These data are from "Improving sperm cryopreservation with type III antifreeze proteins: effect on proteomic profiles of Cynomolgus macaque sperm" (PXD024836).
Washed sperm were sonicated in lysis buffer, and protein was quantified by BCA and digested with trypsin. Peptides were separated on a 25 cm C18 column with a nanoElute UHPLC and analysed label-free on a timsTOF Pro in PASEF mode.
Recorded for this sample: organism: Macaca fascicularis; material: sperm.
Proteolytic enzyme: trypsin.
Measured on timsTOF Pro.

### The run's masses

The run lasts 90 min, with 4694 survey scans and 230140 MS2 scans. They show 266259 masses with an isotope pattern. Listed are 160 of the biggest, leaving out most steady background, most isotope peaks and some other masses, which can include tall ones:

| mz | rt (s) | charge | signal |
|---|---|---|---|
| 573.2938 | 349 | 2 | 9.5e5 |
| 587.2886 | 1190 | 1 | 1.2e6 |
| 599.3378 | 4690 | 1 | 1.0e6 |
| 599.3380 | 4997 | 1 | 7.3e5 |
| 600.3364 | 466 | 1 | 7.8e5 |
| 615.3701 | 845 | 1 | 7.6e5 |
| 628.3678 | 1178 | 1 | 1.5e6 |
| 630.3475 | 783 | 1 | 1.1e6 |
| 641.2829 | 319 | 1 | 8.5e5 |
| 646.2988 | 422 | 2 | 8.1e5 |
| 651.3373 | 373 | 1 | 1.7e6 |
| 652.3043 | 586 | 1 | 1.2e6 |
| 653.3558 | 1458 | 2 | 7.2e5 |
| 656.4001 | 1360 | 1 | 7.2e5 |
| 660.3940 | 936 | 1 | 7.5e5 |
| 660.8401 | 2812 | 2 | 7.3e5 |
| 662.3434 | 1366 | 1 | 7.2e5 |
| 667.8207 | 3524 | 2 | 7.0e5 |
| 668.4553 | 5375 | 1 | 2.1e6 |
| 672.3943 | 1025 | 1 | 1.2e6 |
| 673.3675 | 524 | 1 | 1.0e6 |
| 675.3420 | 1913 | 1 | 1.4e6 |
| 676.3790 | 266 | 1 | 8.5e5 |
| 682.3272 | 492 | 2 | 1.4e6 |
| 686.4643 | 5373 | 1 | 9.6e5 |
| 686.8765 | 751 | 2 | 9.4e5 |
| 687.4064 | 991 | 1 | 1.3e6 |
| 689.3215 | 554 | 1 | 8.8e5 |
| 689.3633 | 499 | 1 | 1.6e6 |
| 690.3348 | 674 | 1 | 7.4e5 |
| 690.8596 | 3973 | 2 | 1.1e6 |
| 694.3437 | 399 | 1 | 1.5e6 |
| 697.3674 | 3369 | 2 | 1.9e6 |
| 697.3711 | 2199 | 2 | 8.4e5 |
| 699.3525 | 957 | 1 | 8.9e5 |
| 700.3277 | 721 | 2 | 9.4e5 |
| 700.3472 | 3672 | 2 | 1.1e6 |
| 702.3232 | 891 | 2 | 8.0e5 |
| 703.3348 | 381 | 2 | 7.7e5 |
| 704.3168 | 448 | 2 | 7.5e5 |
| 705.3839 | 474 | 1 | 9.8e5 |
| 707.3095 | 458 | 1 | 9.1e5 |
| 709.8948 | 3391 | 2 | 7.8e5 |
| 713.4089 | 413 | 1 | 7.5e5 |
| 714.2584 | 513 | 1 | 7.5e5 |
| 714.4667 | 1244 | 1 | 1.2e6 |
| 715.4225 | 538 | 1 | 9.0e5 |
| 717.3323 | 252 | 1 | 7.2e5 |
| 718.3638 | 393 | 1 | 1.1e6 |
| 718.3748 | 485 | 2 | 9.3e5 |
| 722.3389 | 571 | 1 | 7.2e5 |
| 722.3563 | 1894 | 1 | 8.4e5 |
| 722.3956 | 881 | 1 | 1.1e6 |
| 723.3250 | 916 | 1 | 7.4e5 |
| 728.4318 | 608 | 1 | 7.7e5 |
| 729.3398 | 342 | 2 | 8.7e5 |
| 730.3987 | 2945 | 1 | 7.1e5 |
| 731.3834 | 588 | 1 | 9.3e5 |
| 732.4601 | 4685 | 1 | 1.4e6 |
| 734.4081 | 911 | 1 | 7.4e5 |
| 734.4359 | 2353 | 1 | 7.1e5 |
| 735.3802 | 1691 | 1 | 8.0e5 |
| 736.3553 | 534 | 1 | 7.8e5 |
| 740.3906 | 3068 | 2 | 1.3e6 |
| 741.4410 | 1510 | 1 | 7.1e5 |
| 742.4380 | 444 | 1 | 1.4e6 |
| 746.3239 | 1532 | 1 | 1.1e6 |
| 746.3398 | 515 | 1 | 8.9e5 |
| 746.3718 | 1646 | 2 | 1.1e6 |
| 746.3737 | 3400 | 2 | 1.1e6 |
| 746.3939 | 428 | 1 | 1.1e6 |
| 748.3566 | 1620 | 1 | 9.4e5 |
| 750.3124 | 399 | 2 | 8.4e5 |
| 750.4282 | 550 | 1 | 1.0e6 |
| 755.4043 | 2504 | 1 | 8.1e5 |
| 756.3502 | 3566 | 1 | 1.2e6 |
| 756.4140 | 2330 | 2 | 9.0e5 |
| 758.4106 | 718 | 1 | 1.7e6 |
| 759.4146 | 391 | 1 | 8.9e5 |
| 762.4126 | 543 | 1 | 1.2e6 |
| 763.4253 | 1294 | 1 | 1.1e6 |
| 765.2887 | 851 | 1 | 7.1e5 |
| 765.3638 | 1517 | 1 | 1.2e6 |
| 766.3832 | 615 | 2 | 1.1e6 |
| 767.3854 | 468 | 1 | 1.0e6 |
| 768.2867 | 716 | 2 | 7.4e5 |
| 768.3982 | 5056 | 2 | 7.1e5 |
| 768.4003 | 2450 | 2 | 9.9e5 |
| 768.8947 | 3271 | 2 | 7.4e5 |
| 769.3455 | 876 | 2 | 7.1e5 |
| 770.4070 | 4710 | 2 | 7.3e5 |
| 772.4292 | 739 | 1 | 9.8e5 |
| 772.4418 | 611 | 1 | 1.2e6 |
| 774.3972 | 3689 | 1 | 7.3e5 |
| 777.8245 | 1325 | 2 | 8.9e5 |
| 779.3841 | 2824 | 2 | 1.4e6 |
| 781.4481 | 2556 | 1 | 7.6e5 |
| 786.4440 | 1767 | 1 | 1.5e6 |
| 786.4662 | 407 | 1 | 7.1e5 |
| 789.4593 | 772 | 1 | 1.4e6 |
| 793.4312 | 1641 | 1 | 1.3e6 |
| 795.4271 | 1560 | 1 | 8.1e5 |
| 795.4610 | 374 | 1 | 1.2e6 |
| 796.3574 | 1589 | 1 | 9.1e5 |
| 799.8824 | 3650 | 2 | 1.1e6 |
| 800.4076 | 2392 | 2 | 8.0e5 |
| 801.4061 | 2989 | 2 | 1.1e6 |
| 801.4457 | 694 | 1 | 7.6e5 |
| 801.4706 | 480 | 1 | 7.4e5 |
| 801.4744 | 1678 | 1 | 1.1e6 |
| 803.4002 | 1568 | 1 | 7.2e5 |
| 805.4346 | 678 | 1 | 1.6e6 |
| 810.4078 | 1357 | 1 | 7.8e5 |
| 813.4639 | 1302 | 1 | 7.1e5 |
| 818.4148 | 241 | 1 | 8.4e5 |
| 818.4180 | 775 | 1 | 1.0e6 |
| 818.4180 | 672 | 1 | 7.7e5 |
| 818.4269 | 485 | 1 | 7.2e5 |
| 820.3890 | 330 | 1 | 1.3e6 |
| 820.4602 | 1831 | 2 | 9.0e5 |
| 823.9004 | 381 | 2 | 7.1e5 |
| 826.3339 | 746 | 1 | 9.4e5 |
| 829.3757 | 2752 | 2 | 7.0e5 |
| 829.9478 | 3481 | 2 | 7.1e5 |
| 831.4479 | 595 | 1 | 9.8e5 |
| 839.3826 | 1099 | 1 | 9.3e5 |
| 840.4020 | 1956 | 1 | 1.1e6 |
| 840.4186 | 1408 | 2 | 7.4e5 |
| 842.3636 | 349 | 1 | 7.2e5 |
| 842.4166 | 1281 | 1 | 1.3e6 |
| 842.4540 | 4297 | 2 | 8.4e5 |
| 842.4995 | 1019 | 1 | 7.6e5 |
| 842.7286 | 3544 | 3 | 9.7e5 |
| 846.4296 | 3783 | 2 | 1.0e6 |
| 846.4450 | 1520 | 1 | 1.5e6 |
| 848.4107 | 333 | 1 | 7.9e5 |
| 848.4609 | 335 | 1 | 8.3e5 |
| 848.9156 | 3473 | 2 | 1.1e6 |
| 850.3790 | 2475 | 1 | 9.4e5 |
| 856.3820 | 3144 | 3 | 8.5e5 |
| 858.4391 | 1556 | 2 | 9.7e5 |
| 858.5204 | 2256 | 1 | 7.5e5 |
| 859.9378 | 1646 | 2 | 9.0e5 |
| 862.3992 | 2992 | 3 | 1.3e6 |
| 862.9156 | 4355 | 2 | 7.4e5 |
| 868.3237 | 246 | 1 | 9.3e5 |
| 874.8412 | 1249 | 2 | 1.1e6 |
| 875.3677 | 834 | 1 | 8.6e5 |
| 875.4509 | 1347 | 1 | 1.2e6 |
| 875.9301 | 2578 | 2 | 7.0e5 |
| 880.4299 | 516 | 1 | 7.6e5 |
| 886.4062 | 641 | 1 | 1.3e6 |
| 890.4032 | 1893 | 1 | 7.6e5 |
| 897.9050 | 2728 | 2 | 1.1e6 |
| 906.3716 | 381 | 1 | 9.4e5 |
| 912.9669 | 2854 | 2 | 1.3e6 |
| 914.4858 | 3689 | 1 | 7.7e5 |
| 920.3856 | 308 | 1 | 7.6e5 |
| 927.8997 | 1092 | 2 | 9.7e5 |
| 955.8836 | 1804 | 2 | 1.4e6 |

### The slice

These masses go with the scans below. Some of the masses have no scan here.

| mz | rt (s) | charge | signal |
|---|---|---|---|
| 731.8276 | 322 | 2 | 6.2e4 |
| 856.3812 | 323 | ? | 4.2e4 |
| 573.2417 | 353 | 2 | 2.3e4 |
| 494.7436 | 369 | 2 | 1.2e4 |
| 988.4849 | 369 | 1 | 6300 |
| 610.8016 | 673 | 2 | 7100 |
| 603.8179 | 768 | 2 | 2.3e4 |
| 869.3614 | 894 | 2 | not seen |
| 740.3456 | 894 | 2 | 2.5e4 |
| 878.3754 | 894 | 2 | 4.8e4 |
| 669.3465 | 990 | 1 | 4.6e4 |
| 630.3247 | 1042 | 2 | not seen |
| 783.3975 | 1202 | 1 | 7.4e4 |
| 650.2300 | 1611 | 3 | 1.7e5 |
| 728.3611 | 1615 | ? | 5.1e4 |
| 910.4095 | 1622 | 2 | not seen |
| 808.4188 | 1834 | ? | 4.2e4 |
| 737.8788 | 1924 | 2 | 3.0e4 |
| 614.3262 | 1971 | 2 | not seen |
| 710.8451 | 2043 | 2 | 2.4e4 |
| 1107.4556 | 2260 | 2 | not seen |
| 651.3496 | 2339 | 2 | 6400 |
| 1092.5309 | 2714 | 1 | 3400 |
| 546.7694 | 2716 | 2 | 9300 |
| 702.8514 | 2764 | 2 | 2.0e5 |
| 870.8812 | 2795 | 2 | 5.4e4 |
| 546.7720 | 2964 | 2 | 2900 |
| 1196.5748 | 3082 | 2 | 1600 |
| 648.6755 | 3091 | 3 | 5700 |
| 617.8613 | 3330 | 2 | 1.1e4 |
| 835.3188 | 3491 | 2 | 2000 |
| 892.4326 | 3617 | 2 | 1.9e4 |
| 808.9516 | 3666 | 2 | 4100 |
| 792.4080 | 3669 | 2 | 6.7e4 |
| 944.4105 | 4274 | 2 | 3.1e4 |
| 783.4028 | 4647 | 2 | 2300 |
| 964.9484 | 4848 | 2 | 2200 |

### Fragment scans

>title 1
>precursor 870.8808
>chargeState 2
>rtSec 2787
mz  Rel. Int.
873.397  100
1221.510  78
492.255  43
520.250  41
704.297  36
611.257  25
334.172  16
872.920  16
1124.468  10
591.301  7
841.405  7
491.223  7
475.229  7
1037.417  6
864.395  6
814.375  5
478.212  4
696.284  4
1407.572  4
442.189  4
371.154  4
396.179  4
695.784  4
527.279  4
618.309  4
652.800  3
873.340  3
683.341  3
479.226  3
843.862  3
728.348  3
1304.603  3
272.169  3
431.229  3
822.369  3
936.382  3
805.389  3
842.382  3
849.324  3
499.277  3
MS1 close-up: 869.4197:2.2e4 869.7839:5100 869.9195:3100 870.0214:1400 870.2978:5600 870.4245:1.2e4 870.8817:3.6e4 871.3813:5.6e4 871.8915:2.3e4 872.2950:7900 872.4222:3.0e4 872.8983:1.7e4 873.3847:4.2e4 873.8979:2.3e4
Interpreted peaks:
478.212 → y4
591.301 → y5
936.382 → y8
1037.417 → y9
1124.468 → y10
1221.510 → y11
611.257 → y11(2+)
1407.572 → y12
704.297 → y12(2+)
334.172 → b3
520.250 → b4
805.389 → b7
695.784 → y12-NH3(2+)
492.255 → a4
696.284 → y12-NH3(2+) isotope
Peptide: YGLWPSTDDDISTDR
Confidence: high
Also possible: none in contention

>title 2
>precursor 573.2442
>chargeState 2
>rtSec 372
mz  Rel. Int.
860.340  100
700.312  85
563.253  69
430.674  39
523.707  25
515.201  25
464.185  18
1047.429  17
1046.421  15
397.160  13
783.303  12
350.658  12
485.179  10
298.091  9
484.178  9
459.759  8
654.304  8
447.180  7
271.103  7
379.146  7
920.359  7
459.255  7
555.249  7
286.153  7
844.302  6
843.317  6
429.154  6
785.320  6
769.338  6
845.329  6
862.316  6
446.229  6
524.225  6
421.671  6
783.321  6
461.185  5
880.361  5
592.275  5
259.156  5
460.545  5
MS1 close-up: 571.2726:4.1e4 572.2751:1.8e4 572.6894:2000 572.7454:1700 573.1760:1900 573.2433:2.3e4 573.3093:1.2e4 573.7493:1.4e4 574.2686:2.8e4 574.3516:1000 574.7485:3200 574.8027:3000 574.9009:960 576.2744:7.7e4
Interpreted peaks:
464.185 → y3
563.253 → y4
700.312 → y5
350.658 → y5(2+)
860.340 → y6
430.674 → y6(2+)
1046.421 → y7
523.707 → y7(2+)
286.153 → b2
421.671 → b6(2+)
843.317 → y6-NH3
515.201 → y7-NH3(2+)
397.160 → int C[Carbamidomethyl]HV
1047.429 → y7 isotope
Peptide: VWC[Carbamidomethyl]HVC[Carbamidomethyl]ER
Confidence: very high
Also possible: none in contention

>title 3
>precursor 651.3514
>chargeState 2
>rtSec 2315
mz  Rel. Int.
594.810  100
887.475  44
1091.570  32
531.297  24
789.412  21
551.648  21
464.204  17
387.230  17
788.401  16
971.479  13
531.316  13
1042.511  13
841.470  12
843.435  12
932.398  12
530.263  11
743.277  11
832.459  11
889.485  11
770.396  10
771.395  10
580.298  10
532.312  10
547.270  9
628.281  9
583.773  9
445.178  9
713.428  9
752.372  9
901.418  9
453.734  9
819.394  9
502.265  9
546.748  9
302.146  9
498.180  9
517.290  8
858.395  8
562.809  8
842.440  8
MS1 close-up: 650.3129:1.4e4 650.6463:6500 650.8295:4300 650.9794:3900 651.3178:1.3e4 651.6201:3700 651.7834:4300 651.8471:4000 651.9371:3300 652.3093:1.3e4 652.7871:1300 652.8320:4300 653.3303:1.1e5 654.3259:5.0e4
Interpreted peaks:
531.316 → y5
788.401 → y7
887.475 → y8
1091.570 → y10
594.810 → y11(2+)
771.395 → b7
842.440 → b8
971.479 → b9
1042.511 → b10
770.396 → y7-H2O
302.146 → int PGF
Peptide: LPGFVEQAEALK
Confidence: very high
Also possible: none in contention

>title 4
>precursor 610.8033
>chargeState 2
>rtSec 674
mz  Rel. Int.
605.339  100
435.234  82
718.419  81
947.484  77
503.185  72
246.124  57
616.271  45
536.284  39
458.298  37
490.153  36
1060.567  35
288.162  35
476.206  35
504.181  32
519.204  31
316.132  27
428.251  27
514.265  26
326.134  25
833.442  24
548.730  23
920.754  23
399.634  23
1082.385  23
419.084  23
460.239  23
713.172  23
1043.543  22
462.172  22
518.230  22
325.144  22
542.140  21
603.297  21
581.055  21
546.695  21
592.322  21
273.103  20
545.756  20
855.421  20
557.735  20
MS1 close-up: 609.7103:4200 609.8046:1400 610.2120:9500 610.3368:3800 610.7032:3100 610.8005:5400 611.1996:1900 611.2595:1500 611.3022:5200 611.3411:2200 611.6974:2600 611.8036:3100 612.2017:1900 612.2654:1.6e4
Interpreted peaks:
435.234 → y3
605.339 → y5
718.419 → y6
833.442 → y7
947.484 → y8
1060.567 → y9
503.185 → b4
616.271 → b5
1043.543 → y9-NH3
246.124 → a2
Peptide: C[Carbamidomethyl]LNDIGIC[Carbamidomethyl]KK
Confidence: very high
Also possible: none in contention

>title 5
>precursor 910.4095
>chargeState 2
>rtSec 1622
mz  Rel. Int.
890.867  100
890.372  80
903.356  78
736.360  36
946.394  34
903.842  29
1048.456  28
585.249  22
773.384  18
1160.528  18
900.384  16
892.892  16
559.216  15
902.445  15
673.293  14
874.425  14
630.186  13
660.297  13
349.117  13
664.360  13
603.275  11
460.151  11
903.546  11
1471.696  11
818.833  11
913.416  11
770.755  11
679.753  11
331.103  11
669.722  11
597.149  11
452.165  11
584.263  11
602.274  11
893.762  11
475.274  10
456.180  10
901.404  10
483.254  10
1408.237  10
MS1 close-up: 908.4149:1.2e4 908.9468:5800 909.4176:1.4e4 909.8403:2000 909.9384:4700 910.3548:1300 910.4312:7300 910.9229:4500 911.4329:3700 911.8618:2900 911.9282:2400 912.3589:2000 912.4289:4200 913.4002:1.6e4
Interpreted peaks:
602.274 → y5
946.394 → y9
1160.528 → y11
1471.696 → y14
736.360 → y14(2+)
349.117 → b3
660.297 → b6
773.384 → b7
874.425 → b8
584.263 → y5-H2O
585.249 → y5-NH3
331.103 → b3-H2O
901.404 → parent-H2O(2+)
Peptide: C[Carbamidomethyl]STPTLLTGDTAPEDNK
Confidence: high
Also possible: none in contention

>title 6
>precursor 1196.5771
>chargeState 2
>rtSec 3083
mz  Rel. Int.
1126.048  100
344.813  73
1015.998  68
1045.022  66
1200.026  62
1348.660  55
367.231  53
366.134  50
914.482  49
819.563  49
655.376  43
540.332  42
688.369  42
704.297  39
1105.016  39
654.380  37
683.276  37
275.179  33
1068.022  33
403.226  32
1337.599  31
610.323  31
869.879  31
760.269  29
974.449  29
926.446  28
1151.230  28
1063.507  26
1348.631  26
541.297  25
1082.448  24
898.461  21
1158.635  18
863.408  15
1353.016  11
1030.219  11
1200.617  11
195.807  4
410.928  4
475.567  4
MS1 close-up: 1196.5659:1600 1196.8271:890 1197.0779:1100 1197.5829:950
Interpreted peaks:
403.226 → y3
863.408 → y7
869.879 → y14(2+)
540.332 → b5
654.380 → b6
914.482 → b8
1158.635 → b10
974.449 → y8-H2O
Peptide: AIILENPYMLNQEETTEQQK
Confidence: high
Also possible: none in contention

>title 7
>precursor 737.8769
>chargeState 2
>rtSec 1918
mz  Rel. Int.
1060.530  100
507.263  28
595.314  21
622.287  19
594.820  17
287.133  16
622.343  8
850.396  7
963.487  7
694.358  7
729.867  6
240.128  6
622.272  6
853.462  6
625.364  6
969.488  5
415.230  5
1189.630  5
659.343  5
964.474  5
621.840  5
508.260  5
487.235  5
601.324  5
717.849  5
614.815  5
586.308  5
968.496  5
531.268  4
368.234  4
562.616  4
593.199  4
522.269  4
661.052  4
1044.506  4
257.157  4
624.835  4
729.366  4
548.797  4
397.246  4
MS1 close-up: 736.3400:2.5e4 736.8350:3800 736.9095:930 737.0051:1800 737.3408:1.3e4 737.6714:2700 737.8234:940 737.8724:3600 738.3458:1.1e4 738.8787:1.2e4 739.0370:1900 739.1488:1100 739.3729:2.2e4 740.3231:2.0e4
Interpreted peaks:
507.263 → y4
622.287 → y5
850.396 → y7
963.487 → y8
1060.530 → y9
594.820 → y10(2+)
694.358 → y12(2+)
287.133 → b3
415.230 → b4
625.364 → b6
853.462 → b8
968.496 → b9
586.308 → y10-NH3(2+)
729.366 → parent-NH3(2+)
257.157 → int QK
729.867 → parent-NH3(2+) isotope
Peptide: SAQKPLLDDGQFR
Confidence: very high
Also possible: none in contention

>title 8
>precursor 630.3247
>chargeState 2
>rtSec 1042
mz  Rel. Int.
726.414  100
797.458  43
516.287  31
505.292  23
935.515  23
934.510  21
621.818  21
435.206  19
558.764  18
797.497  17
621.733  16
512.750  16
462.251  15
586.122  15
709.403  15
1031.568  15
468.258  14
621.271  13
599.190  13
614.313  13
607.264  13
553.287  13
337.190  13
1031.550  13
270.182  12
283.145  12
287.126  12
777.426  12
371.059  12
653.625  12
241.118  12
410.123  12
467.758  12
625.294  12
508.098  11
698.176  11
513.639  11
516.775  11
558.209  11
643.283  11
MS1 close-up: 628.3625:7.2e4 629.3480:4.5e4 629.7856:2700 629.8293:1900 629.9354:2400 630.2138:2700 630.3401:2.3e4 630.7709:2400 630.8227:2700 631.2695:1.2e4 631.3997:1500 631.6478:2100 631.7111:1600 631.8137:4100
Interpreted peaks:
726.414 → y6
797.458 → y7
934.510 → y8
467.758 → y8(2+)
1031.568 → y9
516.287 → y9(2+)
709.403 → y6-NH3
621.818 → parent-NH3(2+)
935.515 → y8 isotope
Peptide: NNPHAPQNIVR
Confidence: moderate
Also possible: none in contention

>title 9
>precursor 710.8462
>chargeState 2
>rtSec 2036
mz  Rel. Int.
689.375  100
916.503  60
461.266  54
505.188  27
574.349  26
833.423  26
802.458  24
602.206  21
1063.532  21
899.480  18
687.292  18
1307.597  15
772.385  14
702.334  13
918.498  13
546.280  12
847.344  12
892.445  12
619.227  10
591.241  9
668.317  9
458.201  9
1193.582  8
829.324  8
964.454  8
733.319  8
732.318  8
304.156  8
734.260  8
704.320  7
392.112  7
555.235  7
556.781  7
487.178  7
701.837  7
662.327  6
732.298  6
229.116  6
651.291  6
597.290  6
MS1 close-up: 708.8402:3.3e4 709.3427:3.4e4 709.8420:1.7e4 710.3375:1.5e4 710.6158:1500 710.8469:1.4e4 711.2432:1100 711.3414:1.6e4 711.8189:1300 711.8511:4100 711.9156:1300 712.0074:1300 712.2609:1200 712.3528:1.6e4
Interpreted peaks:
461.266 → y4
574.349 → y5
689.375 → y6
802.458 → y7
916.503 → y8
1063.532 → y9
1307.597 → y11
229.116 → b2
505.188 → b4
619.227 → b5
732.318 → b6
847.344 → b7
899.480 → y8-NH3
487.178 → b4-H2O
555.235 → b5-CH4SO
602.206 → b5-NH3
668.317 → b6-CH4SO
829.324 → b7-H2O
591.241 → a5
704.320 → a6
701.837 → parent-H2O(2+)
702.334 → parent-NH3(2+)
Peptide: LDEM[Oxidation]NIDISNIK
Confidence: very high
Also possible: none in contention

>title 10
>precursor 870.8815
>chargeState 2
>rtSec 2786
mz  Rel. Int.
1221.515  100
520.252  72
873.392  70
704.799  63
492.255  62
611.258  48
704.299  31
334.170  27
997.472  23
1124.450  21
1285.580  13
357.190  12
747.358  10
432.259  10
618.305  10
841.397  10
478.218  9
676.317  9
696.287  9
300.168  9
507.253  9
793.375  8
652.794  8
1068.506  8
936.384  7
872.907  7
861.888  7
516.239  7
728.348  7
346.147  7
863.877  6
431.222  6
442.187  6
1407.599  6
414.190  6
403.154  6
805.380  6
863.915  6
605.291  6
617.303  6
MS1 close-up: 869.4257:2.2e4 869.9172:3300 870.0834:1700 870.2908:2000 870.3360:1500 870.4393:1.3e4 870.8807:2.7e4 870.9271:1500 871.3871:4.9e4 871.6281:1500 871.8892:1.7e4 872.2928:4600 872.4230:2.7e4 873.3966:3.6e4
The same precursor as scan 1 and at about the same time. Shared peaks include scan 1's b7, y4, y8, y10, y11, y11(2+), y12 and y12(2+).
Interpreted peaks:
478.218 → y4
936.384 → y8
1124.450 → y10
1221.515 → y11
611.258 → y11(2+)
1407.599 → y12
704.299 → y12(2+)
334.170 → b3
520.252 → b4
617.303 → b5
805.380 → b7
492.255 → a4
300.168 → int LW
357.190 → int GLW
Peptide: YGLWPSTDDDISTDR
Confidence: high
Also possible: none in contention

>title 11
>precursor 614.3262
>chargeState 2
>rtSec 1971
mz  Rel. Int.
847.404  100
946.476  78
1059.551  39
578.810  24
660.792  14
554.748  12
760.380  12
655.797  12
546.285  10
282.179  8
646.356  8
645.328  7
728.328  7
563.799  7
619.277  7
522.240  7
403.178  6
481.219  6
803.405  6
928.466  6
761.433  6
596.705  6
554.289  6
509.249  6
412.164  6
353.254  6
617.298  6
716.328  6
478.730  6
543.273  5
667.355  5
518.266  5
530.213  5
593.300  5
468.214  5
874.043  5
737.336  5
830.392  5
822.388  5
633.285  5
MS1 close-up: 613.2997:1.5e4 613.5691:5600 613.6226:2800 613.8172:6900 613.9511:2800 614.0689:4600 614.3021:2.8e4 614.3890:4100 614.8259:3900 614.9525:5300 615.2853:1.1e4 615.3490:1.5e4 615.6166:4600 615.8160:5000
Interpreted peaks:
546.285 → y4
760.380 → y6
847.404 → y7
946.476 → y8
1059.551 → y9
578.810 → y10(2+)
282.179 → b3
830.392 → y7-NH3
928.466 → y8-H2O
Peptide: APLVSDVELER
Confidence: very high
Also possible: none in contention

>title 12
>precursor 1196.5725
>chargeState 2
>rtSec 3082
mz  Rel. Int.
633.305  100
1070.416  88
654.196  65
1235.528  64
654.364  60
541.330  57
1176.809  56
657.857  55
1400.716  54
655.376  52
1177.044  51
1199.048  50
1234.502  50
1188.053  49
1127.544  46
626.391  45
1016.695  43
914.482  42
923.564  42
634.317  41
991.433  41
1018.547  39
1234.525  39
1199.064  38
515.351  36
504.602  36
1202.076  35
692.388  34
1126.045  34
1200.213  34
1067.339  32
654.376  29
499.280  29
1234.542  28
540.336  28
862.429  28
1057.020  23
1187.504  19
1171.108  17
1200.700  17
Same precursor as scan 6 and at about the same time. Recurring here: that scan's b5, b6 and b8.
Interpreted peaks:
633.305 → y5
1234.542 → y10
991.433 → y16(2+)
540.336 → b5
654.376 → b6
914.482 → b8
1400.716 → b12
1188.053 → parent-NH3(2+)
Peptide: AIILENPYMLNQEETTEQQK
Confidence: high
Also possible: none in contention

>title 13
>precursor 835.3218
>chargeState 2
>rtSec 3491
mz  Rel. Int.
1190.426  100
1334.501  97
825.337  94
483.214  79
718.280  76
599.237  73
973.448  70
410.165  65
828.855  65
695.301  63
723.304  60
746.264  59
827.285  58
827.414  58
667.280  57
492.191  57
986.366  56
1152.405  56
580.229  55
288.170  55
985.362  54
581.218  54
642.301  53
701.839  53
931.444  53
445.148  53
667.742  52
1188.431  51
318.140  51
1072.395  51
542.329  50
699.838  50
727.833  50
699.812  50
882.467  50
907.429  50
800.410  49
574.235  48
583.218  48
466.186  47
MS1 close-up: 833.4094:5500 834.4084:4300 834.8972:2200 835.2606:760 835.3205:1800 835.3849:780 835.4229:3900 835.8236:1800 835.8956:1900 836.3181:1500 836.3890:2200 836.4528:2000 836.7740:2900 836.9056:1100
Interpreted peaks:
466.186 → y3
581.218 → y4
825.337 → y6
985.362 → y7
1072.395 → y8
1334.501 → y10
667.742 → y10(2+)
483.214 → b4
318.140 → b3-H2O
580.229 → b5-H2O
667.280 → b6-H2O
827.285 → b7-H2O
410.165 → int FFD
492.191 → int SC[Carbamidomethyl]ML
986.366 → y7 isotope
Peptide: TSFFDSC[Carbamidomethyl]MLDMC[Carbamidomethyl]R
Confidence: very high
Also possible: none in contention

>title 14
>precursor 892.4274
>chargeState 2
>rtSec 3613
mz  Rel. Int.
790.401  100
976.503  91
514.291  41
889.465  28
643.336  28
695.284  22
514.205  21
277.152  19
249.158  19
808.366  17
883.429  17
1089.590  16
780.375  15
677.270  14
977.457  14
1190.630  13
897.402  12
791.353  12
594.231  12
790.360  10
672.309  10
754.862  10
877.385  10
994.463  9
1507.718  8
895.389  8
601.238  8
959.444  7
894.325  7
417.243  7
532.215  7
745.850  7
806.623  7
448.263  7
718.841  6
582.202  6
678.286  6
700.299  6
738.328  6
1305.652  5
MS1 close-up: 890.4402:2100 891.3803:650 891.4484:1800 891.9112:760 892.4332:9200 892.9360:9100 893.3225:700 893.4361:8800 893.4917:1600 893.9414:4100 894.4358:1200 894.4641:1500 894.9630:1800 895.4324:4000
Interpreted peaks:
417.243 → y3
514.291 → y4
643.336 → y5
790.401 → y6
889.465 → y7
976.503 → y8
1089.590 → y9
1190.630 → y10
1305.652 → y11
1507.718 → y13
277.152 → b2
594.231 → b5
695.284 → b6
808.366 → b7
895.389 → b8
994.463 → b9
745.850 → y13-NH3(2+)
677.270 → b6-H2O
790.360 → b7-H2O
877.385 → b8-H2O
249.158 → a2
780.375 → a7
883.429 → parent-H2O(2+)
Peptide: YLSDDTISVFEPIER
Confidence: very high
Also possible: none in contention

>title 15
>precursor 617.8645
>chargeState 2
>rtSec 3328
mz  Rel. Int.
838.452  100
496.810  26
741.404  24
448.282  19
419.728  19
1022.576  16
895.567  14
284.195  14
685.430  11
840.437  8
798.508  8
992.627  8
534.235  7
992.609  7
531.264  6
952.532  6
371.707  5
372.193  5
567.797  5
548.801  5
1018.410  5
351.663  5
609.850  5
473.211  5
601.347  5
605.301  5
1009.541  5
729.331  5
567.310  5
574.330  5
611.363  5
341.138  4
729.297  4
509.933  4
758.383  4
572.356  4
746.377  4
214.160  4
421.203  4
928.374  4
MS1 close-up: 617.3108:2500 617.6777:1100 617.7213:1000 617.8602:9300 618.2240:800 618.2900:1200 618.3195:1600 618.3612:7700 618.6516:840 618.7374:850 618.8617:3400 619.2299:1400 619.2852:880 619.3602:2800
Interpreted peaks:
531.264 → y4
741.404 → y6
838.452 → y7
419.728 → y7(2+)
1022.576 → y9
284.195 → b3
Peptide: VIALPPLC[Carbamidomethyl]VPR
Confidence: very high
Also possible: none in contention

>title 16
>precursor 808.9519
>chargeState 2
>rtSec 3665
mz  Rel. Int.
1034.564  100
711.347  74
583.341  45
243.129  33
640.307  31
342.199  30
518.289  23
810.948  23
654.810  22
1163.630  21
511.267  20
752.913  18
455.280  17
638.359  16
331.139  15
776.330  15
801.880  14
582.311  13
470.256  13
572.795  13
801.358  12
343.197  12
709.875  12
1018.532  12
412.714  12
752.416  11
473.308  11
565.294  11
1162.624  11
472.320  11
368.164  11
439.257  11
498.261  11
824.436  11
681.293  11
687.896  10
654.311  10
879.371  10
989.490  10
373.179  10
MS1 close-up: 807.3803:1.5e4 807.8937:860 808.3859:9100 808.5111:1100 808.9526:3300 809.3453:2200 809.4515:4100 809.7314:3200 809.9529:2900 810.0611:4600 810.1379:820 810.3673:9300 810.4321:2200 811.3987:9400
Interpreted peaks:
511.267 → y4
640.307 → y5
711.347 → y6
824.436 → y7
412.714 → y7(2+)
1034.564 → y9
1162.624 → y10
638.359 → y11(2+)
687.896 → y12(2+)
752.416 → y13(2+)
243.129 → b2
342.199 → b3
455.280 → b4
583.341 → b5
470.256 → int EVLQ
752.913 → y13(2+) isotope
Peptide: IEVLQPLIAEHQAR
Confidence: very high
Also possible: none in contention

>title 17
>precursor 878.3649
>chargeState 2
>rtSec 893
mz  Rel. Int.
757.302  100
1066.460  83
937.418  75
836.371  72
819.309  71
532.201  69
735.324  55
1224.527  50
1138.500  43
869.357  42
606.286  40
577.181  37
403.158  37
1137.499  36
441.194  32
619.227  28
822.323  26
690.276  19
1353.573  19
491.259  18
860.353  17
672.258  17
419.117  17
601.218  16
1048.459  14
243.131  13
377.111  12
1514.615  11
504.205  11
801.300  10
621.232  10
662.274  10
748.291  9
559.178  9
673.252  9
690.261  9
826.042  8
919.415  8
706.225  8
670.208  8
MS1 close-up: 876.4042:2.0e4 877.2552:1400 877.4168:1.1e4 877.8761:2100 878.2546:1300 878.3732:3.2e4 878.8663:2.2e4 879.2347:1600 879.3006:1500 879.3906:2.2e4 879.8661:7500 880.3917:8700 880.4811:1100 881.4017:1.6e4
Interpreted peaks:
491.259 → y4
606.286 → y5
735.324 → y6
836.371 → y7
937.418 → y8
1066.460 → y9
1137.499 → y10
1224.527 → y11
1353.573 → y12
757.302 → y13(2+)
243.131 → b2
403.158 → b3
532.201 → b4
619.227 → b5
819.309 → b7
919.415 → y8-H2O
1048.459 → y9-H2O
748.291 → y13-H2O(2+)
601.218 → b5-H2O
672.258 → b6-H2O
801.300 → b7-H2O
504.205 → a4
869.357 → parent-H2O(2+)
377.111 → int C[Carbamidomethyl]ES
419.117 → int EC[Carbamidomethyl]E
1138.500 → y10 isotope
Peptide: IEC[Carbamidomethyl]ESAETTEDC[Carbamidomethyl]IAK
Confidence: very high
Also possible: none in contention

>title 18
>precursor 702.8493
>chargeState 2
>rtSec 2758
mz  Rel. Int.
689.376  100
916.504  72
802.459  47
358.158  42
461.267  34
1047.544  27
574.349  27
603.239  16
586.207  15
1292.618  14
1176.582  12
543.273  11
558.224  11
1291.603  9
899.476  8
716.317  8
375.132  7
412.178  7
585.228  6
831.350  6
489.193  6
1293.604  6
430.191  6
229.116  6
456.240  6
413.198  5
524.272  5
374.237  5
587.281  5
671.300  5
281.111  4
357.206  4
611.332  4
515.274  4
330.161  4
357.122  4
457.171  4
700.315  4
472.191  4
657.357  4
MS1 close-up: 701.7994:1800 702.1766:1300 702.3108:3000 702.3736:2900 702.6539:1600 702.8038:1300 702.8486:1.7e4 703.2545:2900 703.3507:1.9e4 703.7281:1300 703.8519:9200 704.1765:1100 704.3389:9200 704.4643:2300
Relative to scan 9, this peptide measures about 15.99 Da lighter. Recurring here: scan 9's b2, y4, y5, y6, y7 and y8. Moved by the same mass: that scan's b4 to 489.193, b5 to 603.239, b6 to 716.317, b7 to 831.350, y9 to 1047.544.
Interpreted peaks:
374.237 → y3
461.267 → y4
574.349 → y5
689.376 → y6
802.459 → y7
916.504 → y8
1047.544 → y9
524.272 → y9(2+)
1176.582 → y10
1291.603 → y11
229.116 → b2
358.158 → b3
489.193 → b4
603.239 → b5
716.317 → b6
831.350 → b7
357.206 → y3-NH3
899.476 → y8-NH3
515.274 → y9-H2O(2+)
585.228 → b5-H2O
586.207 → b5-NH3
330.161 → a3
357.122 → int EMN-H2O
375.132 → int EMN
430.191 → int DISN
456.240 → int NIDI
Peptide: LDEMNIDISNIK
Confidence: very high
Also possible: none in contention

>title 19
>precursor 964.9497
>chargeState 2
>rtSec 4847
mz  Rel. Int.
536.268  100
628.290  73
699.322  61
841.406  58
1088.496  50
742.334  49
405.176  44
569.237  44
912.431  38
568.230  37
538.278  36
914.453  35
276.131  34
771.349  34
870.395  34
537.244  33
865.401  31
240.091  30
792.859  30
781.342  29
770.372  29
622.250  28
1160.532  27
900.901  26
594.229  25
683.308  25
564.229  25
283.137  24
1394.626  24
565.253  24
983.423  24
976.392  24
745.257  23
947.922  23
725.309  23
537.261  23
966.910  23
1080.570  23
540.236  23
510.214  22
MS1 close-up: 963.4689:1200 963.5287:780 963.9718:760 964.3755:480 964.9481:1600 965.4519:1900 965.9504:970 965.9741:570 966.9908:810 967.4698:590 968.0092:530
Interpreted peaks:
536.268 → y4
770.372 → y6
841.406 → y7
628.290 → b6
742.334 → b7
870.395 → b8
1088.496 → b10
725.309 → b7-NH3
405.176 → int FQE
Peptide: TNPSDINQFAAAYFQEL
Confidence: very high
Also possible: none in contention

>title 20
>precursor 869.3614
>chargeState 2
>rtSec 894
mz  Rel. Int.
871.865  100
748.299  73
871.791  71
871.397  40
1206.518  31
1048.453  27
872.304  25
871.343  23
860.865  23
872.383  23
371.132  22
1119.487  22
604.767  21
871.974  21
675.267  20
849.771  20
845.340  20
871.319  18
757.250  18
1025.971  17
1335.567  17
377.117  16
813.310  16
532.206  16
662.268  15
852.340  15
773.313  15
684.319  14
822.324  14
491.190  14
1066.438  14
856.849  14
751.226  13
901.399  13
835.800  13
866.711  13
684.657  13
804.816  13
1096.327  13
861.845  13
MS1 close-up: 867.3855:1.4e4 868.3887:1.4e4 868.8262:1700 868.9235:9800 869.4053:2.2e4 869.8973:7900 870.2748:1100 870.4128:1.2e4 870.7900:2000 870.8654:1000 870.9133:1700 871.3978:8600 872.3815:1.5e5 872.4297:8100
Interpreted peaks:
1048.453 → y9
1119.487 → y10
1206.518 → y11
1335.567 → y12
748.299 → y13(2+)
532.206 → b4
901.399 → y8-H2O
Peptide: IEC[Carbamidomethyl]ESAETT[Dehydrated]EDC[Carbamidomethyl]IAK
Confidence: very low
Also possible: IEC[Carbamidomethyl]ESAET[Dehydrated]TEDC[Carbamidomethyl]IAK [very low]; IEC[Carbamidomethyl]ESAETTED[Dehydrated]C[Carbamidomethyl]IAK [very low]; IEC[Carbamidomethyl]ESAETTE[Dehydrated]DC[Carbamidomethyl]IAK [very low]

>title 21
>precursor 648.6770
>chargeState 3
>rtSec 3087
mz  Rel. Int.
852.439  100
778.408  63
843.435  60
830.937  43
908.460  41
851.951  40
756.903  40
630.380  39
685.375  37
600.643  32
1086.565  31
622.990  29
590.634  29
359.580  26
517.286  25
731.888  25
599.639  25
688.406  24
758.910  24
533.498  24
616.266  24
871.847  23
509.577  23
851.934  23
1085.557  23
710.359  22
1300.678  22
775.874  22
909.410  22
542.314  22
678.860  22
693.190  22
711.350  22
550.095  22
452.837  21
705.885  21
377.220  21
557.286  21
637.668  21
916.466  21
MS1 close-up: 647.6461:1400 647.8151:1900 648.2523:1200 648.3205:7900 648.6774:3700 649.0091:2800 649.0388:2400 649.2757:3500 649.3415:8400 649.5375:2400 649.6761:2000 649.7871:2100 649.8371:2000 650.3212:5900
Interpreted peaks: none made
Peptide: none found

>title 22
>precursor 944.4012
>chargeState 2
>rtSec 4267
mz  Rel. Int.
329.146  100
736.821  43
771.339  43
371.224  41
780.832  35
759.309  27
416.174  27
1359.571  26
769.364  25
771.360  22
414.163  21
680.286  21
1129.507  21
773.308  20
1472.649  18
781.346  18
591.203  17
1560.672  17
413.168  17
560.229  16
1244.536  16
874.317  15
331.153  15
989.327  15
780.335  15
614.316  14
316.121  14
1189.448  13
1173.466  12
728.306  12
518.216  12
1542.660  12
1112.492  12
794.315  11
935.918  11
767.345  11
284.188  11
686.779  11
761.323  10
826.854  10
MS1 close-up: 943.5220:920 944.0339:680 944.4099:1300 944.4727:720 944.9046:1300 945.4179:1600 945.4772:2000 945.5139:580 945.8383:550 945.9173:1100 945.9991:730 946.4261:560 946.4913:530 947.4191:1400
Interpreted peaks: none made
Peptide: unidentified

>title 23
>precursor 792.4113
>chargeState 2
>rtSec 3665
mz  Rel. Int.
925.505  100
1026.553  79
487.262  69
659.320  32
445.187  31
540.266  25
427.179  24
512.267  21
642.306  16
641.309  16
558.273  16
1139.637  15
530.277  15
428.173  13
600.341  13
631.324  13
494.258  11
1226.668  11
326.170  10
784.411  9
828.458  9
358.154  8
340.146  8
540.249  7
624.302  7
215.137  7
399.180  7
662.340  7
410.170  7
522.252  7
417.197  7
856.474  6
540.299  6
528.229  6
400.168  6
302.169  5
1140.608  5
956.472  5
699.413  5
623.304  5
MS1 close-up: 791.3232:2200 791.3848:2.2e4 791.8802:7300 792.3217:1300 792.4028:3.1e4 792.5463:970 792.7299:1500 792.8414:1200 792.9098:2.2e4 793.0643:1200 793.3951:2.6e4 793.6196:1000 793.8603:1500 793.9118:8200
Interpreted peaks:
487.262 → y4
600.341 → y5
699.413 → y6
828.458 → y7
925.505 → y8
1026.553 → y9
1139.637 → y10
1226.668 → y11
358.154 → b3
445.187 → b4
558.273 → b5
659.320 → b6
662.340 → y12-H2O(2+)
340.146 → b3-H2O
427.179 → b4-H2O
540.266 → b5-H2O
641.309 → b6-H2O
215.137 → a2
417.197 → a4
530.277 → a5
631.324 → a6
302.169 → int SIT
326.170 → int PEV
Peptide: ELDSITPEVLPGWK
Confidence: very high
Also possible: none in contention

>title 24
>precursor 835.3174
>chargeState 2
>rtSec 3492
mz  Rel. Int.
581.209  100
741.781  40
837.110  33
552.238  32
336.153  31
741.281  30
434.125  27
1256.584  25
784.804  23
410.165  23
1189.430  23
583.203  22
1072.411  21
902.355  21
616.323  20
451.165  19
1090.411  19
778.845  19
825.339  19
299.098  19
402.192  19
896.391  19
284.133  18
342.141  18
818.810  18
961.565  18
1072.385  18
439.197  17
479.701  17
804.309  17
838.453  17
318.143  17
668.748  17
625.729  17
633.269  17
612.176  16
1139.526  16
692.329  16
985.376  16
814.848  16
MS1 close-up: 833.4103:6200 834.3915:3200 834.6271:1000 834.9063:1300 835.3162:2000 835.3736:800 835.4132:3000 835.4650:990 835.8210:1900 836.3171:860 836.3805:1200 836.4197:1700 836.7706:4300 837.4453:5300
The same precursor as scan 13 and at about the same time. The peaks in common include scan 13's y4, y6, y7 and y8.
Interpreted peaks:
581.209 → y4
825.339 → y6
985.376 → y7
1072.411 → y8
741.281 → y11(2+)
784.804 → y12(2+)
336.153 → b3
318.143 → b3-H2O
741.781 → y11(2+) isotope
Peptide: TSFFDSC[Carbamidomethyl]MLDMC[Carbamidomethyl]R
Confidence: very high
Also possible: none in contention

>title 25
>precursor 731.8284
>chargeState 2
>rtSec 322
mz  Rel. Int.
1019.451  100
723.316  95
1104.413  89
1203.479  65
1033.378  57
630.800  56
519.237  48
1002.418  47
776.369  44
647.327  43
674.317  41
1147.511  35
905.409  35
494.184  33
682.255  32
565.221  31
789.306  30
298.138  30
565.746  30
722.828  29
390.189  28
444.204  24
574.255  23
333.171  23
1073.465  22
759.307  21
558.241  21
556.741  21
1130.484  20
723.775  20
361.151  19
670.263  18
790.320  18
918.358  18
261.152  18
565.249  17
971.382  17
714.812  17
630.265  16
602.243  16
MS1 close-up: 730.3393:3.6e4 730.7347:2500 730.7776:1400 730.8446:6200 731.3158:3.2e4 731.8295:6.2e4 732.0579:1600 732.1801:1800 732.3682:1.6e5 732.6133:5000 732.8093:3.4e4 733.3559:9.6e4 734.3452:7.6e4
Interpreted peaks:
261.152 → y2
390.189 → y3
519.237 → y4
647.327 → y5
776.369 → y6
905.409 → y7
1019.451 → y8
1147.511 → y9
574.255 → y9(2+)
630.800 → y10(2+)
674.317 → y11(2+)
444.204 → b4
558.241 → b5
1073.465 → b9
1002.418 → y8-NH3
1130.484 → y9-NH3
565.249 → y9-H2O(2+)
565.746 → y9-NH3(2+)
298.138 → b3-H2O
670.263 → b6-NH3
722.828 → parent-H2O(2+)
723.316 → parent-NH3(2+)
Peptide: DSLQNEEKEENK
Confidence: very high
Also possible: none in contention

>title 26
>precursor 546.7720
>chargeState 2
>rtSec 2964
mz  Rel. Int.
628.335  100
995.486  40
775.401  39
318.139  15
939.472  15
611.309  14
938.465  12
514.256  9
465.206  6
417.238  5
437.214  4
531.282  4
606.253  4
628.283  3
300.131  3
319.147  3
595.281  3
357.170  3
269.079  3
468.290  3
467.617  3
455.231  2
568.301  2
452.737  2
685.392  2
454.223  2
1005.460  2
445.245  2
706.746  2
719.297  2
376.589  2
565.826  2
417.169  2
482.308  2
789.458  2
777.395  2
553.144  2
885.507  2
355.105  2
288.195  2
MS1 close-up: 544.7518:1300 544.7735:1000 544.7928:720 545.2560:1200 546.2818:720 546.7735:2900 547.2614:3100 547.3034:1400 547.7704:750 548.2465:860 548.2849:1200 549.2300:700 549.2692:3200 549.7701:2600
Interpreted peaks:
288.195 → y2
417.238 → y3
531.282 → y4
628.335 → y5
775.401 → y6
938.465 → y7
995.486 → y8
318.139 → b3
465.206 → b4
514.256 → y4-NH3
611.309 → y5-NH3
300.131 → b3-H2O
437.214 → a4
357.170 → int NEL
454.223 → int PNEL
Peptide: PGYFPNELR
Confidence: very high
Also possible: none in contention

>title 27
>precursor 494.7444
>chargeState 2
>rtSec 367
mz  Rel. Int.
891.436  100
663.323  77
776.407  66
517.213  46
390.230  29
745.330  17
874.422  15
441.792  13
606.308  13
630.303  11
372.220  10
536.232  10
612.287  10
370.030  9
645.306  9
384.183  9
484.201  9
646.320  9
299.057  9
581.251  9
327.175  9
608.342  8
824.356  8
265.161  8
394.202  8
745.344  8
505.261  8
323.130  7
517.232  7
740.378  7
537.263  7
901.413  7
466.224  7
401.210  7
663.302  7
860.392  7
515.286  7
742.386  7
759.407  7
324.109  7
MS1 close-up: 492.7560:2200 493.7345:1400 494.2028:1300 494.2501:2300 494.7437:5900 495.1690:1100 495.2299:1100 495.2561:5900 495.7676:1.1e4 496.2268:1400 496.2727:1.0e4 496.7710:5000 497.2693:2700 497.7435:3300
Interpreted peaks:
390.230 → y3
505.261 → y4
606.308 → y5
663.323 → y6
776.407 → y7
891.436 → y8
372.220 → y3-H2O
645.306 → y6-H2O
874.422 → y8-NH3
466.224 → b5-H2O
581.251 → b6-H2O
824.356 → b8-H2O
Peptide: PDLGTDKDK
Confidence: very high
Also possible: none in contention

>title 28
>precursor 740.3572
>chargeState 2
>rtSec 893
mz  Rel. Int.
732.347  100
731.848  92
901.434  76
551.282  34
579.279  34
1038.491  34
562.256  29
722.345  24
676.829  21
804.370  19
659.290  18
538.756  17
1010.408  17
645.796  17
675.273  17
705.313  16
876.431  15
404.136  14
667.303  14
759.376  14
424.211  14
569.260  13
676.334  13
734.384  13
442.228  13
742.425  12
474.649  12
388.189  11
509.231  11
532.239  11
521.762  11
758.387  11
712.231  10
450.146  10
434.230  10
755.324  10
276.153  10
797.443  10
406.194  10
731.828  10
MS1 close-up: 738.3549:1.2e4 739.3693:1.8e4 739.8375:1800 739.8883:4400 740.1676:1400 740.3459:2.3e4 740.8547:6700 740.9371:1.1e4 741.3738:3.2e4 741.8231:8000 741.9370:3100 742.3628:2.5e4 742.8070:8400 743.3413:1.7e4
Interpreted peaks:
276.153 → y2
705.313 → y5
901.434 → y7
1038.491 → y8
442.228 → b4
579.279 → b5
676.334 → b6
667.303 → b11(2+)
424.211 → b4-H2O
562.256 → b5-NH3
731.848 → parent-NH3(2+)
755.324 → int PVHYEE
732.347 → parent-NH3(2+) isotope
Peptide: QEALHPVHYEEK
Confidence: very high
Also possible: none in contention

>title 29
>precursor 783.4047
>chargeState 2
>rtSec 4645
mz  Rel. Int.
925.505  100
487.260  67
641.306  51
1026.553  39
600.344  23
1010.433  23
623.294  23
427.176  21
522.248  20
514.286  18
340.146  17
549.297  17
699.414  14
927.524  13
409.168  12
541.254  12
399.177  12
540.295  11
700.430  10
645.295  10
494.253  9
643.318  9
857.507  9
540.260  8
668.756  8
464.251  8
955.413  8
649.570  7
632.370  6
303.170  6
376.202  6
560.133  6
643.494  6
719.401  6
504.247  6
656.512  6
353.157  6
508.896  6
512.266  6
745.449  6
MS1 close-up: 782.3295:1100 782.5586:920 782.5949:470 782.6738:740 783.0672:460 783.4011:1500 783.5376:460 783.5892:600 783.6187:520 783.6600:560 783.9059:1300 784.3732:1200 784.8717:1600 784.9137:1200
Against scan 23, this peptide measures about 18.01 Da lighter. The peaks in common include scan 23's y4, y5, y6, y8 and y9. Shifted by that mass: that scan's b3 to 340.146, b4 to 427.176, b5 to 540.260, b6 to 641.306.
Interpreted peaks:
487.260 → y4
600.344 → y5
699.414 → y6
925.505 → y8
1026.553 → y9
340.146 → b3
427.176 → b4
540.260 → b5
641.306 → b6
409.168 → b4-H2O
522.248 → b5-H2O
623.294 → b6-H2O
512.266 → a5
Peptide: [Glu->pyro-Glu]-ELDSITPEVLPGWK
Confidence: moderate
Also possible: none in contention

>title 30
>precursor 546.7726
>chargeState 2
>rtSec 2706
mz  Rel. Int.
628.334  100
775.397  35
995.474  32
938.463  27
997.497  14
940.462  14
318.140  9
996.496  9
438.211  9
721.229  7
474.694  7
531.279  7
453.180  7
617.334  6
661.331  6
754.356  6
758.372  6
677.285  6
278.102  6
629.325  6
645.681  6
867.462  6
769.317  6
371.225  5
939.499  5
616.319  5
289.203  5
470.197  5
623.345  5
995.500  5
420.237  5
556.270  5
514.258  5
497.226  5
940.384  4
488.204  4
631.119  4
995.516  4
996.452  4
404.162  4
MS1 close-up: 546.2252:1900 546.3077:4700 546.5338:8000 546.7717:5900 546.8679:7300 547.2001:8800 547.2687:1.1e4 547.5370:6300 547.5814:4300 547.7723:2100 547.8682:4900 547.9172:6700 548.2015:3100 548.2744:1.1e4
Same precursor as scan 26, but 4 min earlier. Shared peaks include that scan's b3, y4, y5, y6, y7 and y8.
Interpreted peaks:
531.279 → y4
628.334 → y5
775.397 → y6
938.463 → y7
995.474 → y8
318.140 → b3
514.258 → y4-NH3
758.372 → y6-NH3
488.204 → int FPNE
Peptide: PGYFPNELR
Confidence: very high
Also possible: none in contention

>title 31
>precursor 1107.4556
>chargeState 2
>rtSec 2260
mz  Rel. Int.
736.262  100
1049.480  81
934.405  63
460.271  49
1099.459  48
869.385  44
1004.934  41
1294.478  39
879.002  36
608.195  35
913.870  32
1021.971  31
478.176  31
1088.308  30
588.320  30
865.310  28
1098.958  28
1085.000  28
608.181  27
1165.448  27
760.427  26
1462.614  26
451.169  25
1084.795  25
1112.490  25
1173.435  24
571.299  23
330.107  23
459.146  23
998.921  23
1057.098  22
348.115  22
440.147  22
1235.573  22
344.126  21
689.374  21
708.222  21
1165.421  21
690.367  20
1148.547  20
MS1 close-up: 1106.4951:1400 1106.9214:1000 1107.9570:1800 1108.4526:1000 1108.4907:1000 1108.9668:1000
Interpreted peaks:
460.271 → y4
588.320 → y5
689.374 → y6
1049.480 → y9
1148.547 → y10
1235.573 → y11
869.385 → y15(2+)
348.115 → b3
608.195 → b5
736.262 → b6
1165.448 → b10
1294.478 → b11
571.299 → y5-NH3
330.107 → b3-H2O
459.146 → b4-H2O
1098.958 → parent-NH3(2+)
1099.459 → parent-NH3(2+) isotope
Peptide: MSEEMQQDSVEC[Carbamidomethyl]ATQALEK
Confidence: very high
Also possible: none in contention

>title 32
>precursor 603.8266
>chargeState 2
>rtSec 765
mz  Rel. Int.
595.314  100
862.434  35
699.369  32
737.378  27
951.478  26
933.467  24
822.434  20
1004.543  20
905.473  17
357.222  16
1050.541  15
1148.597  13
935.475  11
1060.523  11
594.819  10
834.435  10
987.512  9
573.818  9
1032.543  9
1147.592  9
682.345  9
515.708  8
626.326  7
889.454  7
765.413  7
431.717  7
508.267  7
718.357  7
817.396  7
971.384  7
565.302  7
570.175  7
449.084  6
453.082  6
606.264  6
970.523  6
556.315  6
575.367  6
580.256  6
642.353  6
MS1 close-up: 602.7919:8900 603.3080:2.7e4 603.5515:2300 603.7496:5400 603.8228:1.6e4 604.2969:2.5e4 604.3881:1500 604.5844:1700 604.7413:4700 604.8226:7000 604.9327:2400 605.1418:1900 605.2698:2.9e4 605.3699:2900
Interpreted peaks:
565.302 → y5
765.413 → y7
822.434 → y8
951.478 → y9
1050.541 → y10
642.353 → b6
699.369 → b7
862.434 → b8
431.717 → b8(2+)
933.467 → b9
1032.543 → b10
682.345 → b7-NH3
508.267 → b10-NH3(2+)
357.222 → a3
834.435 → a8
905.473 → a9
1004.543 → a10
594.819 → parent-H2O(2+)
595.314 → parent-NH3(2+)
Peptide: RVEGLSGYAVR
Confidence: very high
Also possible: none in contention

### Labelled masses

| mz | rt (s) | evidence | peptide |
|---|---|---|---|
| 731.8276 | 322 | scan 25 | DSLQNEEKEENK |
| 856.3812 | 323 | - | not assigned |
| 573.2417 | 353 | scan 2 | VWC[Carbamidomethyl]HVC[Carbamidomethyl]ER |
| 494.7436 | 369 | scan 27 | PDLGTDKDK |
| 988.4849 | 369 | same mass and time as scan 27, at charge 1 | PDLGTDKDK |
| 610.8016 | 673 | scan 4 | C[Carbamidomethyl]LNDIGIC[Carbamidomethyl]KK |
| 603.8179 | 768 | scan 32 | RVEGLSGYAVR |
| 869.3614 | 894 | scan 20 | IEC[Carbamidomethyl]ESAETT[Dehydrated]EDC[Carbamidomethyl]IAK (only a guess) |
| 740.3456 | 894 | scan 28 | QEALHPVHYEEK |
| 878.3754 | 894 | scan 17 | IEC[Carbamidomethyl]ESAETTEDC[Carbamidomethyl]IAK |
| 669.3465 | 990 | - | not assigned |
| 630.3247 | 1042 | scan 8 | NNPHAPQNIVR (uncertain) |
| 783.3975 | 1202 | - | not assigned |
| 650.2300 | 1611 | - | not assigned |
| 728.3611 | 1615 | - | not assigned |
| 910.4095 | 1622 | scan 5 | C[Carbamidomethyl]STPTLLTGDTAPEDNK |
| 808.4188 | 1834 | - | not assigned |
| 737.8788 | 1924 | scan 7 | SAQKPLLDDGQFR |
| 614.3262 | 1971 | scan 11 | APLVSDVELER |
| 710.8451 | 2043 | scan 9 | LDEM[Oxidation]NIDISNIK |
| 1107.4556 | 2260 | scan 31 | MSEEMQQDSVEC[Carbamidomethyl]ATQALEK |
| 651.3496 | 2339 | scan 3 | LPGFVEQAEALK |
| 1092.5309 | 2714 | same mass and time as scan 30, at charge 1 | PGYFPNELR |
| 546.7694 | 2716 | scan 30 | PGYFPNELR |
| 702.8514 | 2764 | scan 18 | LDEMNIDISNIK |
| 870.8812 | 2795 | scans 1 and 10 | YGLWPSTDDDISTDR |
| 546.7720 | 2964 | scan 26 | PGYFPNELR |
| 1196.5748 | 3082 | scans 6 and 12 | AIILENPYMLNQEETTEQQK |
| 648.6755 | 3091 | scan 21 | not assigned |
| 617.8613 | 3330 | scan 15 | VIALPPLC[Carbamidomethyl]VPR |
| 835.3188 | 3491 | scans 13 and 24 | TSFFDSC[Carbamidomethyl]MLDMC[Carbamidomethyl]R |
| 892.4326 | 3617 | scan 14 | YLSDDTISVFEPIER |
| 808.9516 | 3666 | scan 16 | IEVLQPLIAEHQAR |
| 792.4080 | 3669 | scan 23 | ELDSITPEVLPGWK |
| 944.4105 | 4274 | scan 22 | not assigned |
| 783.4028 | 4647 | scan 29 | [Glu->pyro-Glu]-ELDSITPEVLPGWK (uncertain) |
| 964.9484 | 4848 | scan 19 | TNPSDINQFAAAYFQEL |